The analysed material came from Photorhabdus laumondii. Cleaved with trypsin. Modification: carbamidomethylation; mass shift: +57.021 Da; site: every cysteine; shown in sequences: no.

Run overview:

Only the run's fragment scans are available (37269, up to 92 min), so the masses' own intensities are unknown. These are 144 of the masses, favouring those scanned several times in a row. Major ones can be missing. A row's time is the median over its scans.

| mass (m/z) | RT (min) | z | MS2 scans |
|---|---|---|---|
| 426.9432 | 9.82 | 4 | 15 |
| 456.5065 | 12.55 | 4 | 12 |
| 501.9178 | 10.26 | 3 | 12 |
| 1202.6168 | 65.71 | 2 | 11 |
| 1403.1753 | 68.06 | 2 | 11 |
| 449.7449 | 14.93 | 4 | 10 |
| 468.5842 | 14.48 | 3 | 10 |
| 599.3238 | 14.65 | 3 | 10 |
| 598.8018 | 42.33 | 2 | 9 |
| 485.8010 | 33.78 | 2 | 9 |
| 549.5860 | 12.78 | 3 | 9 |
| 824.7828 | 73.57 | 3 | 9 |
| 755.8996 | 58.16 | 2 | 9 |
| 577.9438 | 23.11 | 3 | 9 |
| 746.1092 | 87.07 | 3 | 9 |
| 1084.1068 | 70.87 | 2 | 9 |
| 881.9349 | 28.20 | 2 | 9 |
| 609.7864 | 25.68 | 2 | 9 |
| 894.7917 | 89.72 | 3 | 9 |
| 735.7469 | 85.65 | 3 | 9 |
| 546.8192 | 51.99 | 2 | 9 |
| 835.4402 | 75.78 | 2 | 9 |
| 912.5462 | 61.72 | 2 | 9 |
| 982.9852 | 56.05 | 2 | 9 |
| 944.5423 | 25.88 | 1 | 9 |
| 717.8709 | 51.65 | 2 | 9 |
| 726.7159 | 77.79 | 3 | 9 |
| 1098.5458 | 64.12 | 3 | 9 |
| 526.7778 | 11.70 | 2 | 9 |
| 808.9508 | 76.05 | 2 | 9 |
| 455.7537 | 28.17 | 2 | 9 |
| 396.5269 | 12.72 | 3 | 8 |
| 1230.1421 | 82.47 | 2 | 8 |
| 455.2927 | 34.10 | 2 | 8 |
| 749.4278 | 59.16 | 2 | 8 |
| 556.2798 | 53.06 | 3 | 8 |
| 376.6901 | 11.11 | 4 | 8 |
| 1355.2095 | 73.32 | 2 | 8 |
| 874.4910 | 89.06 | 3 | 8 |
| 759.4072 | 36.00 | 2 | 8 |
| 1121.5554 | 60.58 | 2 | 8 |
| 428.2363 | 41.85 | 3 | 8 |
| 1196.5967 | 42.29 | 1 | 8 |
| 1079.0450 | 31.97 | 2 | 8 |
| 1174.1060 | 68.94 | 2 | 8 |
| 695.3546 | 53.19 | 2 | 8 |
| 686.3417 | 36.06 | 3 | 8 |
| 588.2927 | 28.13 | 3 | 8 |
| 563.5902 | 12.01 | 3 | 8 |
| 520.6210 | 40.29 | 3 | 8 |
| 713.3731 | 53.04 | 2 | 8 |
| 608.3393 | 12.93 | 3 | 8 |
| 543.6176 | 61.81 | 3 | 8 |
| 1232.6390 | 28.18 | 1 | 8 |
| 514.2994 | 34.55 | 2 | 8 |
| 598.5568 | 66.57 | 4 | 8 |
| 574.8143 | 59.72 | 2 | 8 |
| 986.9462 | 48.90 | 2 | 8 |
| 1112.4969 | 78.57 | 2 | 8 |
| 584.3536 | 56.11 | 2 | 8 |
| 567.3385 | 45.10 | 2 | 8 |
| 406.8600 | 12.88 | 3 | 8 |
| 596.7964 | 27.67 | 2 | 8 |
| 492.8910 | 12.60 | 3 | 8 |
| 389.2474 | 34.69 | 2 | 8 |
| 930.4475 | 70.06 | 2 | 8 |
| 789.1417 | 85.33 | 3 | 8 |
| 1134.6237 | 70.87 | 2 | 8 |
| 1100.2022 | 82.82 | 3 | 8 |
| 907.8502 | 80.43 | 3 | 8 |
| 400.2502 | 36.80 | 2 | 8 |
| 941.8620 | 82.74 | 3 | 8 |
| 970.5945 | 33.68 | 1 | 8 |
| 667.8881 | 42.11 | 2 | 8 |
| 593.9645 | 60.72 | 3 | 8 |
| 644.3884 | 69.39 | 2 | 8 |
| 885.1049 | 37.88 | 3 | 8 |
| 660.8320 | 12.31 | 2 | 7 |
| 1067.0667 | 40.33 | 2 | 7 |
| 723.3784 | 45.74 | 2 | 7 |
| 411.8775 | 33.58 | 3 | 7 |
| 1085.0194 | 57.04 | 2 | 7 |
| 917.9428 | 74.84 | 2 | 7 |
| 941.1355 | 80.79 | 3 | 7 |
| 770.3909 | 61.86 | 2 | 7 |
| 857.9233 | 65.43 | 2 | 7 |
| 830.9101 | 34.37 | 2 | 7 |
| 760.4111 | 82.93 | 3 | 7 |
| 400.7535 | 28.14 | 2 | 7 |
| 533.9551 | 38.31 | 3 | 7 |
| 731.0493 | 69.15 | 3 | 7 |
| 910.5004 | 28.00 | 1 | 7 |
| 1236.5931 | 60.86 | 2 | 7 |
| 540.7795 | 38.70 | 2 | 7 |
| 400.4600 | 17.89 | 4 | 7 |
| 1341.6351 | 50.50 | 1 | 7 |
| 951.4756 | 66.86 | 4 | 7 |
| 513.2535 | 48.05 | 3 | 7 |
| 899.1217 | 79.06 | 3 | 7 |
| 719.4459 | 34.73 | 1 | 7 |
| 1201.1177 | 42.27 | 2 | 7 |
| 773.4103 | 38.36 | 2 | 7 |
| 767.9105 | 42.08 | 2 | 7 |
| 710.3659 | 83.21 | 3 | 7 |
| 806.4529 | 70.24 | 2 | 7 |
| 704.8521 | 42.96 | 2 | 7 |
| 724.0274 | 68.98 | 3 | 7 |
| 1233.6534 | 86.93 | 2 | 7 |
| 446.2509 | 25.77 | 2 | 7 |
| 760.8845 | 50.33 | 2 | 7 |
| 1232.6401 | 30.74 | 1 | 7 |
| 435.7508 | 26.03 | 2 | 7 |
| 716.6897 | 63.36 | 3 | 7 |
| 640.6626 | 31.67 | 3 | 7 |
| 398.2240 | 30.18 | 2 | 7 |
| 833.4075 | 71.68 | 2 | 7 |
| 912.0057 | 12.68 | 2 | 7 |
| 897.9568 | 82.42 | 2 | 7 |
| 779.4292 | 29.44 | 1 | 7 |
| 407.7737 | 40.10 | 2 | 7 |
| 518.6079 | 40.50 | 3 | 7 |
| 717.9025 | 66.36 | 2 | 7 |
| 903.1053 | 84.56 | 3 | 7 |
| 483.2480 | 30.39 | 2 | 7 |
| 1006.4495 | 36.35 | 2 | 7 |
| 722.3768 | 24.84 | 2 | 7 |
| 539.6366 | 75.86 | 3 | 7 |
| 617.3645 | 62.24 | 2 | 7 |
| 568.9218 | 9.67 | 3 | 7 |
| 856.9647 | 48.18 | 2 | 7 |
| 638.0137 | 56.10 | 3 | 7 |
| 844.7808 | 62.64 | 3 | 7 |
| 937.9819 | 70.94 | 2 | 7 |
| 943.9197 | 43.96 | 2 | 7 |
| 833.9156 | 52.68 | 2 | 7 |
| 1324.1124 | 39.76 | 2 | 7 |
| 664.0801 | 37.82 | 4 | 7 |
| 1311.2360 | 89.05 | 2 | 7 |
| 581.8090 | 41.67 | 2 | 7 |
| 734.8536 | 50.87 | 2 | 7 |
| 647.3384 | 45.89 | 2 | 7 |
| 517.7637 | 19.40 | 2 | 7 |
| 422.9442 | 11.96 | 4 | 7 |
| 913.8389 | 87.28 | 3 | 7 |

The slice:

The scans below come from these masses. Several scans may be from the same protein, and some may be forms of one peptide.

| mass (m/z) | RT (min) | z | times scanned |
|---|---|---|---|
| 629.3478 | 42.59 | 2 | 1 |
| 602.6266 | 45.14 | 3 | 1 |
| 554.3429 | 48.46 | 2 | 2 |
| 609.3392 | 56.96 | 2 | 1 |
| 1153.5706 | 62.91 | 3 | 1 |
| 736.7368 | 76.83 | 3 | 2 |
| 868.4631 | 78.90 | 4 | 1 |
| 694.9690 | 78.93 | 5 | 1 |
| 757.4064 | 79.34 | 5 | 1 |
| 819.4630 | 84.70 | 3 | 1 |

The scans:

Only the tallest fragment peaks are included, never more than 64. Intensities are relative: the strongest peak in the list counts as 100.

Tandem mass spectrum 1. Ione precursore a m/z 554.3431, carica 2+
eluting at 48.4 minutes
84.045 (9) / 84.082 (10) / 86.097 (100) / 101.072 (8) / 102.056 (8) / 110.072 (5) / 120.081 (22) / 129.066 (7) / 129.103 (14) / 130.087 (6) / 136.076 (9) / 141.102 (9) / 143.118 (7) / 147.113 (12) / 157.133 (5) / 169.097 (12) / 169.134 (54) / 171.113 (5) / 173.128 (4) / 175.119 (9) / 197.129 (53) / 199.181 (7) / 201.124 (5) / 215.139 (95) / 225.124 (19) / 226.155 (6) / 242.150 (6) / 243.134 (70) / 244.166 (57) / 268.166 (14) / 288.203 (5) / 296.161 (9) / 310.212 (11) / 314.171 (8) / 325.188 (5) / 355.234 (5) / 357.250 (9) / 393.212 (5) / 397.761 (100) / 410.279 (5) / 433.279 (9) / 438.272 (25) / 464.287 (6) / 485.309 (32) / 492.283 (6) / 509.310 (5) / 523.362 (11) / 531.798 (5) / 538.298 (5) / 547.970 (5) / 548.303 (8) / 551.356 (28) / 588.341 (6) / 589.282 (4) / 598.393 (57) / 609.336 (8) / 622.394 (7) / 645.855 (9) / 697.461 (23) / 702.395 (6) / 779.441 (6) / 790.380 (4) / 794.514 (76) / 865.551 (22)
What each peak is:
m/z 86.097: immonium L/I
m/z 397.761: y8^2
m/z 215.139: a2
m/z 794.514: y8
m/z 243.134: b2
m/z 244.166: y2
m/z 598.393: y6
m/z 169.134: int. PV-CO
m/z 197.129: int. PV
m/z 485.309: y5
m/z 551.356: int. PVIGAL
m/z 438.272: int. PVIGA
m/z 697.461: y7
m/z 865.551: y9
m/z 225.124: b2-H2O
m/z 129.103: y1-H2O
m/z 268.166: int. APV
m/z 147.113: y1
m/z 169.097: int. AP
m/z 310.212: int. PVI
m/z 84.082: immonium K-NH3
m/z 296.161: b3-H2O
m/z 141.102: int. AP-CO
m/z 84.045: immonium E-H2O
m/z 433.279: y9^2
m/z 357.250: y3
m/z 314.171: b3
m/z 101.072: int. GA-CO
m/z 102.056: a1
m/z 129.066: int. GA
m/z 143.118: int. IG-CO
m/z 226.155: y2-H2O
m/z 492.283: b5-H2O
m/z 242.150: int. IGA
m/z 130.087: y1-NH3
m/z 171.113: int. IG
m/z 393.212: b4-H2O
m/z 355.234: int. IGAL
m/z 410.279: y4-H2O
Suggested sequence: ELAPVIGALPK
ID confidence: 99%
Alternative assignments: -
Source protein: Ribosomal protein L11 methyltransferase (prmA, P60092)

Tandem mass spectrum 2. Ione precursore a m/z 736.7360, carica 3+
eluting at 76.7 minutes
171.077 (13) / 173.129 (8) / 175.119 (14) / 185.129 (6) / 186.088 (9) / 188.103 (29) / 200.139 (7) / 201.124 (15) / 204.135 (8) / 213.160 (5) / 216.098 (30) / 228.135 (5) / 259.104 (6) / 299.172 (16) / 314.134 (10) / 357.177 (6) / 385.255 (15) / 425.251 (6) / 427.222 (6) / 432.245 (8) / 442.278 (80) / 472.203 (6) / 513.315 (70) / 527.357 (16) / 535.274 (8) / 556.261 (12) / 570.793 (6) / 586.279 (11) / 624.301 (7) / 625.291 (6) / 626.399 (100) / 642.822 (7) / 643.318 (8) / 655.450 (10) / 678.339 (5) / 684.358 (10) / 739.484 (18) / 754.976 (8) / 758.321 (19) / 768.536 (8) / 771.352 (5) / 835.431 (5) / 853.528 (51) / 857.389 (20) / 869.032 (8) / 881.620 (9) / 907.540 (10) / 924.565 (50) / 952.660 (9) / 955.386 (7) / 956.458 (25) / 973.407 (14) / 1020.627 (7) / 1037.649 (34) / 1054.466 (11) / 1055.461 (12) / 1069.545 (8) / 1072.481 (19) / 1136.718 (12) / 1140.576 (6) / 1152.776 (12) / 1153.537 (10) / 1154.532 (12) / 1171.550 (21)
What each peak is:
m/z 626.399: y6
m/z 442.278: y4
m/z 513.315: y5
m/z 853.528: y8
m/z 924.565: y9
m/z 1037.649: y10
m/z 216.098: b2
m/z 188.103: a2
m/z 1171.550: b11
m/z 1072.481: b10
m/z 739.484: y7
m/z 299.172: int. IAN
m/z 385.255: y3
m/z 973.407: b9
m/z 175.119: y1
m/z 556.261: int. PTDLE
m/z 1136.718: y11
m/z 1154.532: b11-NH3
m/z 1055.461: b10-NH3
m/z 1054.466: b10-H2O
m/z 314.134: int. PTD
m/z 907.540: y9-NH3
m/z 1153.537: b11-H2O
m/z 186.088: int. AN
m/z 1020.627: y10-NH3
m/z 200.139: int. NI-CO
m/z 624.301: b6-H2O
m/z 425.251: y4-NH3
m/z 185.129: int. IA
m/z 427.222: int. PTDL
m/z 228.135: int. NI
m/z 771.352: b7
m/z 213.160: int. VI
Suggested sequence: NTPTDLESDVVIANILAGPLR
ID confidence: 99%
Alternative assignments: -
Source protein: Ribosomal protein L11 methyltransferase (prmA, P60092)

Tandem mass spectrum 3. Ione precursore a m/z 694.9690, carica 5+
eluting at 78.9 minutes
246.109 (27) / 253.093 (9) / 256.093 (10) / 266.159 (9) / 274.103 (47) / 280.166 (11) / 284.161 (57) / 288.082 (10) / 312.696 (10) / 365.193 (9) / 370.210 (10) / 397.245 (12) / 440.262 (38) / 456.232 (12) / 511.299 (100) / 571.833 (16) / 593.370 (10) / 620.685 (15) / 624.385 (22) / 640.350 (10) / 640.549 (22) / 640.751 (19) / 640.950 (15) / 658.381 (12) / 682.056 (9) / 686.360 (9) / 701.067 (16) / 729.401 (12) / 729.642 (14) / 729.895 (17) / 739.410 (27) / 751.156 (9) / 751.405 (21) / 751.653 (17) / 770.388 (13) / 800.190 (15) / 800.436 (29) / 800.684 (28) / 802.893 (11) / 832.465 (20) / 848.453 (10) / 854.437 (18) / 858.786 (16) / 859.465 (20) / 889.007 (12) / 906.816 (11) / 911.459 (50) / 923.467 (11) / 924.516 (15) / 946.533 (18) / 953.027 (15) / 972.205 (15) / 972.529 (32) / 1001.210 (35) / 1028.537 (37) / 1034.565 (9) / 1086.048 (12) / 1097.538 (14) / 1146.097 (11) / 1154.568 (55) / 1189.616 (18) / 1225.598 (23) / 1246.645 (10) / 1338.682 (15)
What each peak is:
m/z 511.299: y5
m/z 284.161: int. PVS
m/z 1154.568: y11
m/z 911.459: y9
m/z 274.103: b3
m/z 440.262: y4
m/z 1028.537: y20^2
m/z 1001.210: y29^3
m/z 246.109: a3
m/z 739.410: y7
m/z 1225.598: y12
m/z 640.549: y31^5 iso1
m/z 624.385: y6
m/z 640.751: y31^5 iso2
m/z 854.437: y8
m/z 1338.682: y13
m/z 640.950: y31^5 iso3
m/z 1097.538: y10
m/z 456.232: y9^2
m/z 1086.048: y21^2
m/z 397.245: int. SPVL
m/z 906.816: y26^3
m/z 802.893: y15^2
m/z 923.467: y18^2
m/z 312.696: y6^2
m/z 370.210: y7^2
m/z 593.370: int. PVSPVL
m/z 1246.645: y24^2
m/z 848.453: b9-H2O
m/z 256.093: b3-H2O
m/z 640.350: y31^5
m/z 288.082: int. GDD
m/z 253.093: int. HD
m/z 365.193: int. AGVH
m/z 266.159: y2-H2O
Suggested sequence: DGTPVSPVLIALHDPIGIAHELAGWGDDIAGVHK
ID confidence: 99%
Alternative assignments: -
Source protein: Toxin VasX N-terminal region domain-containing protein (GPY51_13070, A0A6L9JLS8)

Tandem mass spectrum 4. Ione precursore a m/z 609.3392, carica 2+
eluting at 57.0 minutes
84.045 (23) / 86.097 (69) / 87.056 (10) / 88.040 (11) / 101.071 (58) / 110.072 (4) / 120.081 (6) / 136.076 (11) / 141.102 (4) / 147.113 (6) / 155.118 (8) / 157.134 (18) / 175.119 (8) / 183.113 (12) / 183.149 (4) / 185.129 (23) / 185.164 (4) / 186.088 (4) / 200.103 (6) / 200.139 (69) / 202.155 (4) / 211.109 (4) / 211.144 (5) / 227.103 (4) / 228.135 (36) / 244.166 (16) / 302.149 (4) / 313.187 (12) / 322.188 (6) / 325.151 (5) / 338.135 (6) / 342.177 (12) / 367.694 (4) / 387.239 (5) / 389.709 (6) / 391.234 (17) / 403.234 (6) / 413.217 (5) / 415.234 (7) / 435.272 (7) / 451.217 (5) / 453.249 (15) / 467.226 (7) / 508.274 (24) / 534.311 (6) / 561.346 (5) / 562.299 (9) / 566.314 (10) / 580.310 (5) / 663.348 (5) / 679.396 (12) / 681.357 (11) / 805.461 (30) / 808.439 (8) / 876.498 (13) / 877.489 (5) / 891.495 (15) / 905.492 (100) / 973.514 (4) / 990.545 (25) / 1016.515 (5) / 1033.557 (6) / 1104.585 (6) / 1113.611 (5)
What each peak is:
m/z 200.139: a2
m/z 86.097: immonium L/I
m/z 228.135: b2
m/z 805.461: y7
m/z 990.545: y9
m/z 391.234: y3
m/z 244.166: y2
m/z 876.498: y8
m/z 342.177: b3
m/z 87.056: a1
m/z 562.299: int. PFGIF
m/z 415.234: int. PFGI
m/z 120.081: immonium F
m/z 403.234: y7^2
m/z 147.113: y1
m/z 413.217: b4
m/z 877.489: y8 iso1
m/z 561.346: y5
m/z 325.151: b3-NH3
m/z 211.109: b2-NH3
m/z 302.149: int. PFG
m/z 973.514: y9-NH3
Suggested sequence: NLNAPFGIFPK
ID confidence: 95%
Alternative assignments: -
Source protein: Toxin VasX N-terminal region domain-containing protein (GPY51_13070, A0A6L9JLS8)

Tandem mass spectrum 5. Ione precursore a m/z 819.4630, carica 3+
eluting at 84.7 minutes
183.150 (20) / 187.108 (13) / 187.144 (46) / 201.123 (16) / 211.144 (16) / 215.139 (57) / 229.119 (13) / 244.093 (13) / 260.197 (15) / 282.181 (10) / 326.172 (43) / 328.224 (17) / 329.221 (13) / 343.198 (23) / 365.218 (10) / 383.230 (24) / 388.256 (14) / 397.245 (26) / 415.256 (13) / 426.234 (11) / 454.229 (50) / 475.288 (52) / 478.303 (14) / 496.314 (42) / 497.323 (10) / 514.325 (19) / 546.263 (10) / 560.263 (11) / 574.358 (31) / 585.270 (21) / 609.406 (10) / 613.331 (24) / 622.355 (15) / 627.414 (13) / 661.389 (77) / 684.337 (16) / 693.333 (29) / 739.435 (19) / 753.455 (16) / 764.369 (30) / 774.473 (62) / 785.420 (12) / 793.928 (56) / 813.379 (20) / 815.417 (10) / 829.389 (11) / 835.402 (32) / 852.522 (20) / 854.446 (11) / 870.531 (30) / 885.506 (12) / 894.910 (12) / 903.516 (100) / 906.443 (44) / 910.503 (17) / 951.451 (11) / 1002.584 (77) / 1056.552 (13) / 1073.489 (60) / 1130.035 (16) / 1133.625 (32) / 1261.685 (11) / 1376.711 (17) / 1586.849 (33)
What each peak is:
m/z 903.516: y8
m/z 661.389: y6
m/z 1002.584: y9
m/z 774.473: y7
m/z 215.139: b2
m/z 793.928: y14^2
m/z 475.288: y4
m/z 454.229: int. PLDQ
m/z 187.144: a2
m/z 326.172: int. PLD
m/z 496.314: b5-H2O
m/z 1586.849: y14
m/z 1133.625: y10
m/z 574.358: y5
m/z 870.531: b9
m/z 397.245: b4-H2O
m/z 585.270: int. PLDQM
m/z 852.522: b9-H2O
m/z 183.150: int. PL-CO
m/z 514.325: b5
m/z 328.224: b3
m/z 1376.711: y12
m/z 201.123: int. LS
m/z 684.337: int. PLDQMV
m/z 211.144: int. PL
m/z 753.455: b8-H2O
m/z 260.197: y2
m/z 388.256: y3
m/z 187.108: int. SV
m/z 627.414: b6
m/z 415.256: b4
m/z 244.093: int. DQ
m/z 229.119: int. LD
m/z 785.420: y14-NH3^2
m/z 885.506: y8-H2O
m/z 1261.685: y11
m/z 497.323: b5-H2O iso1
Suggested sequence: TLLSVISGVPLDQMVELSVSQLK
ID confidence: 99%
Alternative assignments: -
Source protein: Toxin VasX N-terminal region domain-containing protein (GPY51_13070, A0A6L9JLS8)
Further peaks fit a co-eluting peptide: RVEIDPSLMEDDKEMLEDLIAAAFNDAAR, 4+, precursor 820.15. Ions: y5 546.263, b5 613.331, y6 693.333, y7 764.369, y8 835.402, y9 906.443, b8 910.503

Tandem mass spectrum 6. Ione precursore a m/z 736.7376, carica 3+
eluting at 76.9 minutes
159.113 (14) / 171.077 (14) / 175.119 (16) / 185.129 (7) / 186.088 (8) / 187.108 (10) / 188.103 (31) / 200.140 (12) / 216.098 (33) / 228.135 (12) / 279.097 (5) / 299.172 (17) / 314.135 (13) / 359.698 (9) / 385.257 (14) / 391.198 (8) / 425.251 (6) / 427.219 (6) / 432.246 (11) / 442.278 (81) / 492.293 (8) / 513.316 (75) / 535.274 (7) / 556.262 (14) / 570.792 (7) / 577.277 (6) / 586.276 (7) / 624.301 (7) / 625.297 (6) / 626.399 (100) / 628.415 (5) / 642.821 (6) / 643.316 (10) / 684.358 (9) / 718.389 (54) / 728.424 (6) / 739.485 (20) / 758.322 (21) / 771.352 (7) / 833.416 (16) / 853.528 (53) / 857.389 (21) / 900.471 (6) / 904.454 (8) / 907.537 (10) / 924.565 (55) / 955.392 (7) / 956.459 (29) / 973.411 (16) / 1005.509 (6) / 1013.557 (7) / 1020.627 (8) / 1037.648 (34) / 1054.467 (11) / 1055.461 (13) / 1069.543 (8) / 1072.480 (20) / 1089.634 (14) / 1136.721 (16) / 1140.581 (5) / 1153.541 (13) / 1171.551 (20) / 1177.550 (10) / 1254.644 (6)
The same precursor as scan 2 and at about the same time. Recurring here: that scan's y4, y5, y6, y7, y8, y9, y10 and y11.
What each peak is:
m/z 626.399: y6
m/z 442.278: y4
m/z 513.316: y5
m/z 924.565: y9
m/z 853.528: y8
m/z 1037.648: y10
m/z 216.098: b2
m/z 188.103: a2
m/z 1171.551: b11
m/z 739.485: y7
m/z 1072.480: b10
m/z 299.172: int. IAN
m/z 973.411: b9
m/z 175.119: y1
m/z 1136.721: y11
m/z 556.262: int. PTDLE
m/z 385.257: y3
m/z 1153.541: b11-H2O
m/z 1055.461: b10-NH3
m/z 314.135: int. PTD
m/z 200.140: int. NI-CO
m/z 228.135: int. NI
m/z 1054.467: b10-H2O
m/z 907.537: y9-NH3
m/z 1020.627: y10-NH3
m/z 186.088: int. AN
m/z 624.301: b6-H2O
m/z 185.129: int. IA
m/z 771.352: b7
m/z 427.219: int. PTDL
m/z 425.251: y4-NH3
Suggested sequence: NTPTDLESDVVIANILAGPLR
ID confidence: 99%
Alternative assignments: -
Source protein: Ribosomal protein L11 methyltransferase (prmA, P60092)

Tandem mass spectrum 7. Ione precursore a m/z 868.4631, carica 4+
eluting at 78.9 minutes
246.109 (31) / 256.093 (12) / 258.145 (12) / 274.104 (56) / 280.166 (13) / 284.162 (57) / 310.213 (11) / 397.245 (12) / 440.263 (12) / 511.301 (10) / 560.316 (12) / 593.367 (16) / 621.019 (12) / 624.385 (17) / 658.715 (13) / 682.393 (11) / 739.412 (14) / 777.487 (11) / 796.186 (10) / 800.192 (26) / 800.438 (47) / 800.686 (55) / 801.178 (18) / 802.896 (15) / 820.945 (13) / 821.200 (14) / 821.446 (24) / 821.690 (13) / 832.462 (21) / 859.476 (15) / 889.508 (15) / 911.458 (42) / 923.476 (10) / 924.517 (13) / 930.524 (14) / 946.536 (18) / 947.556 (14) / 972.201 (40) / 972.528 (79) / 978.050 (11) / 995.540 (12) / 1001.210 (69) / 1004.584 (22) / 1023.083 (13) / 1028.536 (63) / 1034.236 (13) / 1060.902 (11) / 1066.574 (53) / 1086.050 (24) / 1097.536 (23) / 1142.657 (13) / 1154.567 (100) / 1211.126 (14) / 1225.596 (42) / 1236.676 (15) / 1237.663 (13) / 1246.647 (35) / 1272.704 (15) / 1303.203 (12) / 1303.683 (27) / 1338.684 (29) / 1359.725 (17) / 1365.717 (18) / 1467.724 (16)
The same neutral mass as scan 3, in a different charge state and at about the same time. Recurring here: scan 3's y12, y13, y15^2, y18^2, y20^2, y21^2, y24^2 and y29^3.
What each peak is:
m/z 1154.567: y11
m/z 972.528: y28^3 iso1
m/z 1001.210: y29^3
m/z 1028.536: y20^2
m/z 284.162: int. PVS
m/z 274.104: b3
m/z 800.686: y31^4 iso2
m/z 1066.574: y31^3
m/z 800.438: y31^4 iso1
m/z 911.458: y9
m/z 1225.596: y12
m/z 972.201: y28^3
m/z 1246.647: y24^2
m/z 246.109: a3
m/z 1338.684: y13
m/z 1303.683: y25^2 iso1
m/z 800.192: y31^4
m/z 1086.050: y21^2
m/z 1097.536: y10
m/z 1359.725: y26^2
m/z 624.385: y6
m/z 593.367: int. PVSPVL
m/z 1467.724: y14
m/z 889.508: b18-H2O^2
m/z 802.896: y15^2
m/z 1211.126: y23^2
m/z 739.412: y7
m/z 1034.236: y30^3
m/z 397.245: int. SPVL
m/z 440.263: y4
m/z 1303.203: y25^2
m/z 256.093: b3-H2O
m/z 310.213: int. PVL
m/z 511.301: y5
m/z 923.476: y18^2
Suggested sequence: DGTPVSPVLIALHDPIGIAHELAGWGDDIAGVHK
ID confidence: 90%
Alternative assignments: -
Source protein: Toxin VasX N-terminal region domain-containing protein (GPY51_13070, A0A6L9JLS8)

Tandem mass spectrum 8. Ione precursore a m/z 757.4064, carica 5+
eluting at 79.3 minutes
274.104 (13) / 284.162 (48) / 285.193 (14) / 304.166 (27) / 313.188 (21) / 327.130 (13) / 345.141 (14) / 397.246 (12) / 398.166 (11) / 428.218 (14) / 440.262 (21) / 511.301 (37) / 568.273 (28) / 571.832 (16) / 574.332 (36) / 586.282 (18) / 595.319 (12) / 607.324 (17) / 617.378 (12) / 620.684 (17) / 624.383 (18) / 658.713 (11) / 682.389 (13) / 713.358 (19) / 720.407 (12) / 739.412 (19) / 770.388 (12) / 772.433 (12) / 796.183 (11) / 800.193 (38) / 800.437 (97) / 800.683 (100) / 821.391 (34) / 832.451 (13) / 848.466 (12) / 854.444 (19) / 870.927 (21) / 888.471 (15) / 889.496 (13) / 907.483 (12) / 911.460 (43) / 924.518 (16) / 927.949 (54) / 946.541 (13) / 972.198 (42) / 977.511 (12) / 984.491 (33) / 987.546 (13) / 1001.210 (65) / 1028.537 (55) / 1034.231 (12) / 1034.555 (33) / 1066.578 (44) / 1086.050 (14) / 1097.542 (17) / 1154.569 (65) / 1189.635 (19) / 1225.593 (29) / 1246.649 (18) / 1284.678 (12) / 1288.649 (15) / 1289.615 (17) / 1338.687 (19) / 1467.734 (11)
Relative to scan 7, this peptide measures about 312.17 Da heavier. Recurring here: that scan's y14, y20^2, y21^2, y24^2, y28^3, y29^3, y30^3 and y31^3. Shifted by that mass: that scan's b3 to 586.282 (b7 here).
What each peak is:
m/z 1001.210: y29^3
m/z 1154.569: y11
m/z 1028.537: y20^2
m/z 284.162: int. PVS
m/z 1066.578: y31^3
m/z 911.460: y9
m/z 972.198: y28^3
m/z 511.301: y5
m/z 1034.555: y30^3 iso1
m/z 1225.593: y12
m/z 568.273: b7-H2O
m/z 440.262: y4
m/z 313.188: b4
m/z 1338.687: y13
m/z 854.444: y8
m/z 739.412: y7
m/z 624.383: y6
m/z 1246.649: y24^2
m/z 586.282: b7
m/z 1097.542: y10
m/z 345.141: int. ADGT
m/z 428.218: b5
m/z 1086.050: y21^2
m/z 285.193: a4
m/z 274.104: int. DGT
m/z 1034.231: y30^3
m/z 397.246: int. SPVL
m/z 1467.734: y14
Suggested sequence: GLAADGTPVSPVLIALHDPIGIAHELAGWGDDIAGVHK
ID confidence: 99%
Alternative assignments: -
Source protein: Toxin VasX N-terminal region domain-containing protein (GPY51_13070, A0A6L9JLS8)

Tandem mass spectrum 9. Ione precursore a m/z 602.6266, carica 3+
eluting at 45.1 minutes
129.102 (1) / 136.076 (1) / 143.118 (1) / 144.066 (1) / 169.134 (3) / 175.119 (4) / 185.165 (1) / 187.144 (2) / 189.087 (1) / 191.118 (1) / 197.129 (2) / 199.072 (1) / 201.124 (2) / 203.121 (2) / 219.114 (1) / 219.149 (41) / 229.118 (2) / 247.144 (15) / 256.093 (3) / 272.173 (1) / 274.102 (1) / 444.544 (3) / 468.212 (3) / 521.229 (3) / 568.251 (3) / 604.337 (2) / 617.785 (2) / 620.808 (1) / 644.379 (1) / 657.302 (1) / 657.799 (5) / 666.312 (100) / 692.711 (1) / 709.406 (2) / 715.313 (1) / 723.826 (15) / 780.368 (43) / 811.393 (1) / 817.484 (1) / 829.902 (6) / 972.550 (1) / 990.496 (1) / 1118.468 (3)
What each peak is:
m/z 666.312: y10^2
m/z 780.368: y12^2
m/z 219.149: a2
m/z 723.826: y11^2
m/z 247.144: b2
m/z 829.902: y13^2
m/z 657.799: y10-NH3^2
m/z 175.119: y1
m/z 468.212: y6^2
m/z 169.134: int. PV-CO
m/z 568.251: y8^2
m/z 1118.468: y8-NH3
m/z 521.229: y3
m/z 617.785: y9^2
m/z 197.129: int. PV
m/z 229.118: int. ID
m/z 201.124: int. ID-CO
m/z 715.313: y11-NH3^2
m/z 657.302: y10-H2O^2
Suggested sequence: FVIDPVAEREEWCR
ID confidence: 99%
Alternative assignments: -
Source protein: Ribosomal protein L11 methyltransferase (prmA, P60092)

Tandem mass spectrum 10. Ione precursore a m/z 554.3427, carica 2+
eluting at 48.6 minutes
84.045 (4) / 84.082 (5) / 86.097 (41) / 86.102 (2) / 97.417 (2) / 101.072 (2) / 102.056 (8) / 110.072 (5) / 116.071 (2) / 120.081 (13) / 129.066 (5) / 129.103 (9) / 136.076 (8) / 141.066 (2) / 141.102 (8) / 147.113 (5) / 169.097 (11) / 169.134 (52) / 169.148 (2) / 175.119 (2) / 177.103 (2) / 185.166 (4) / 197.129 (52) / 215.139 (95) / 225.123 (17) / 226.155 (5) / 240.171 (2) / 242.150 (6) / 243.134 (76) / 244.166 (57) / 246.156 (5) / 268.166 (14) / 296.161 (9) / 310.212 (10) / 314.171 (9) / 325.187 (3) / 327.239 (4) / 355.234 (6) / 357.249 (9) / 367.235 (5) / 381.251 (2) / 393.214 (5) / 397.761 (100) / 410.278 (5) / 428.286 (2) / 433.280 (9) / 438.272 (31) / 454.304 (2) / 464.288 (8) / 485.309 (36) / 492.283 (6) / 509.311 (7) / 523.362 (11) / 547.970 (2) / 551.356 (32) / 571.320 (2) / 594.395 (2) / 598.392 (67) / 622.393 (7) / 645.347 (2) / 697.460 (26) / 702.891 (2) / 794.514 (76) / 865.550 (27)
The same precursor as scan 1 and at about the same time. Recurring here: that scan's y3, y5, y6, y7, y8, y8^2, y9 and y9^2.
What each peak is:
m/z 397.761: y8^2
m/z 215.139: a2
m/z 243.134: b2
m/z 794.514: y8
m/z 598.392: y6
m/z 244.166: y2
m/z 169.134: int. PV-CO
m/z 197.129: int. PV
m/z 86.097: immonium L/I
m/z 485.309: y5
m/z 551.356: int. PVIGAL
m/z 438.272: int. PVIGA
m/z 865.550: y9
m/z 697.460: y7
m/z 225.123: b2-H2O
m/z 268.166: int. APV
m/z 169.097: int. AP
m/z 310.212: int. PVI
m/z 314.171: b3
m/z 433.280: y9^2
m/z 296.161: b3-H2O
m/z 129.103: y1-H2O
m/z 357.249: y3
m/z 141.102: int. AP-CO
m/z 102.056: a1
m/z 355.234: int. IGAL
m/z 242.150: int. IGA
m/z 492.283: b5-H2O
m/z 226.155: y2-H2O
m/z 410.278: y4-H2O
m/z 147.113: y1
m/z 84.082: immonium K-NH3
m/z 129.066: int. GA
m/z 393.214: b4-H2O
m/z 367.235: int. PVIG
m/z 84.045: immonium E-H2O
m/z 428.286: y4
m/z 381.251: int. LAPV
m/z 101.072: int. GA-CO
Suggested sequence: ELAPVIGALPK
ID confidence: 99%
Alternative assignments: -
Source protein: Ribosomal protein L11 methyltransferase (prmA, P60092)

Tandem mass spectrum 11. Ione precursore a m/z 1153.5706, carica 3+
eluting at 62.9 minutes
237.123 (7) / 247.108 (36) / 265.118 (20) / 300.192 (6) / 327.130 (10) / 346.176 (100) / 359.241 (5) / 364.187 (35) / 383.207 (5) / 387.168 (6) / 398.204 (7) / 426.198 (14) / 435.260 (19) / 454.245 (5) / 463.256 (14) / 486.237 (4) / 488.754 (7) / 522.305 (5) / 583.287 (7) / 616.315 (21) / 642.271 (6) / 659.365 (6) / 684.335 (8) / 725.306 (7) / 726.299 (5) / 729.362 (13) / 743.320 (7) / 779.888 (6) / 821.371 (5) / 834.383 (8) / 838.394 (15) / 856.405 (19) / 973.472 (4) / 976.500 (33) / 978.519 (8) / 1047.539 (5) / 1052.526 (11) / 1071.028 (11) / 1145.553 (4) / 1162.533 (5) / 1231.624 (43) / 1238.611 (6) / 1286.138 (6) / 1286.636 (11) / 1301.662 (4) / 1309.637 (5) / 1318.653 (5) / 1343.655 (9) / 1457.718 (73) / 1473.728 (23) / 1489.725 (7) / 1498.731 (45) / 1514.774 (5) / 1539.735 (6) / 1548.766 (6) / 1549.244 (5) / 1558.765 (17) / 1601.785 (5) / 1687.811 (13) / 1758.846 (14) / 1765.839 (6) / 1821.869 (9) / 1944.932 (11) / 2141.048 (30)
What each peak is:
m/z 346.176: b3-H2O
m/z 1457.718: y13
m/z 1498.731: y27^2
m/z 1231.624: y11
m/z 247.108: b2-H2O
m/z 364.187: b3
m/z 976.500: y8
m/z 2141.048: y19
m/z 616.315: y11^2
m/z 265.118: b2
m/z 435.260: a4
m/z 1558.765: y14
m/z 463.256: b4
m/z 426.198: int. VPDN
m/z 729.362: y13^2
m/z 1687.811: y15
m/z 1286.636: y23^2 iso1
m/z 1071.028: y19^2
m/z 327.130: int. PDN
m/z 684.335: int. PAWVET
m/z 237.123: a2
m/z 583.287: int. PAWVE
m/z 1489.725: y27-H2O^2
m/z 488.754: y8^2
m/z 1286.138: y23^2
m/z 659.365: y5
m/z 300.192: int. TVV
m/z 642.271: int. PDNVSE
m/z 1539.735: y28-NH3^2
m/z 779.888: y14^2
m/z 522.305: y4
m/z 1318.653: b12
m/z 1047.539: y9
m/z 454.245: int. PAWV
m/z 359.241: y3
m/z 486.237: int. AWVE
Suggested sequence: YTVVPDNVSETLPAWVETPEPSAPGYHYALR
ID confidence: 90%
Alternative assignments: -
Source protein: Toxin VasX N-terminal region domain-containing protein (GPY51_13070, A0A6L9JLS8)

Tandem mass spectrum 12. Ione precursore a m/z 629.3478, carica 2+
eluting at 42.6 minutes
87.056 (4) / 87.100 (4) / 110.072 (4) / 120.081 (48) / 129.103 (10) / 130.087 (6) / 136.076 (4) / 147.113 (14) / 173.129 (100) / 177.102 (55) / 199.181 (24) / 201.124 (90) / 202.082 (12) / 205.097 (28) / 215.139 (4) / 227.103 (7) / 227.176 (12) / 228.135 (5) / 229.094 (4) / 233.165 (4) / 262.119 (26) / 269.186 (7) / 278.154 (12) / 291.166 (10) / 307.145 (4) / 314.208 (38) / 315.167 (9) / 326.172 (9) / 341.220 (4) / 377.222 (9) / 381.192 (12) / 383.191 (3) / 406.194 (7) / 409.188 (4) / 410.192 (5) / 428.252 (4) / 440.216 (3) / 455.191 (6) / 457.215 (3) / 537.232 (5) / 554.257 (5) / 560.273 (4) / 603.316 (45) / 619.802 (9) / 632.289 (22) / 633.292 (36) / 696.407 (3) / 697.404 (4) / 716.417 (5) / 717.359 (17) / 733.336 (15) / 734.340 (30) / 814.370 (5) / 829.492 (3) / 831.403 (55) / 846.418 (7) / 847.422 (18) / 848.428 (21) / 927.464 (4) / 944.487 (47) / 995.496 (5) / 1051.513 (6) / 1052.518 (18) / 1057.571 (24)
What each peak is:
m/z 173.129: a2
m/z 201.124: b2
m/z 831.403: y7
m/z 944.487: y8
m/z 603.316: y5
m/z 314.208: b3
m/z 199.181: int. LL-CO
m/z 1057.571: y9
m/z 717.359: y6
m/z 147.113: y1
m/z 227.176: int. LL
m/z 278.154: y2
m/z 129.103: y1-H2O
m/z 326.172: int. PEV
m/z 377.222: y3
m/z 227.103: int. PE
m/z 455.191: int. NNPE
m/z 130.087: y1-NH3
m/z 228.135: int. LN
m/z 814.370: y7-NH3
m/z 341.220: int. LLN
m/z 927.464: y8-NH3
m/z 87.056: immonium N
m/z 229.094: int. NN
m/z 440.216: int. NPEV
m/z 457.215: int. PEVM
Suggested sequence: SLLLNNPEVMK
ID confidence: 99%
Alternative assignments: -
Source protein: Toxin VasX N-terminal region domain-containing protein (GPY51_13070, A0A6L9JLS8)
Further peaks fit a co-eluting peptide: GFGFITPEDGSK, 2+, precursor 627.80. Ions: b2 205.097, b3 262.119, y3 291.166, y4 406.194, b4 409.188, y6 632.289, y7 733.336, y8 846.418

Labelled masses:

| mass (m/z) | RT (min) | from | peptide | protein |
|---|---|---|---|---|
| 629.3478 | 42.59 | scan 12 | SLLLNNPEVMK | Toxin VasX N-terminal region domain-containing protein (A0A6L9JLS8) |
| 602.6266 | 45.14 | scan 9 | FVIDPVAEREEWCR | prmA |
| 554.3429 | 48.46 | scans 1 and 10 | ELAPVIGALPK | prmA |
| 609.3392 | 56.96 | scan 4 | NLNAPFGIFPK | Toxin VasX N-terminal region domain-containing protein (A0A6L9JLS8) |
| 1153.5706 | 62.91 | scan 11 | YTVVPDNVSETLPAWVETPEPSAPGYHYALR | Toxin VasX N-terminal region domain-containing protein (A0A6L9JLS8) |
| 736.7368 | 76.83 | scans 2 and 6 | NTPTDLESDVVIANILAGPLR | prmA |
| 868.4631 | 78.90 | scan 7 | DGTPVSPVLIALHDPIGIAHELAGWGDDIAGVHK | Toxin VasX N-terminal region domain-containing protein (A0A6L9JLS8) |
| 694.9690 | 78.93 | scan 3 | DGTPVSPVLIALHDPIGIAHELAGWGDDIAGVHK | Toxin VasX N-terminal region domain-containing protein (A0A6L9JLS8) |
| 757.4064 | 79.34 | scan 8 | GLAADGTPVSPVLIALHDPIGIAHELAGWGDDIAGVHK | Toxin VasX N-terminal region domain-containing protein (A0A6L9JLS8) |
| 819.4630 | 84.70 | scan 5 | TLLSVISGVPLDQMVELSVSQLK | Toxin VasX N-terminal region domain-containing protein (A0A6L9JLS8) |

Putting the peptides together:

- Scans 1, 2, 6, 9 and 10: 3 peptides of Ribosomal protein L11 methyltransferase (prmA, P60092). These scans cover residues 217-248 and 274-287 of its 296 residues.
- Scans 3, 4, 5, 7, 8, 11 and 12: 6 peptides of Toxin VasX N-terminal region domain-containing protein (GPY51_13070, A0A6L9JLS8). These scans cover residues 21-51, 87-97, 251-288, 470-480 and 574-596 of its 868 residues.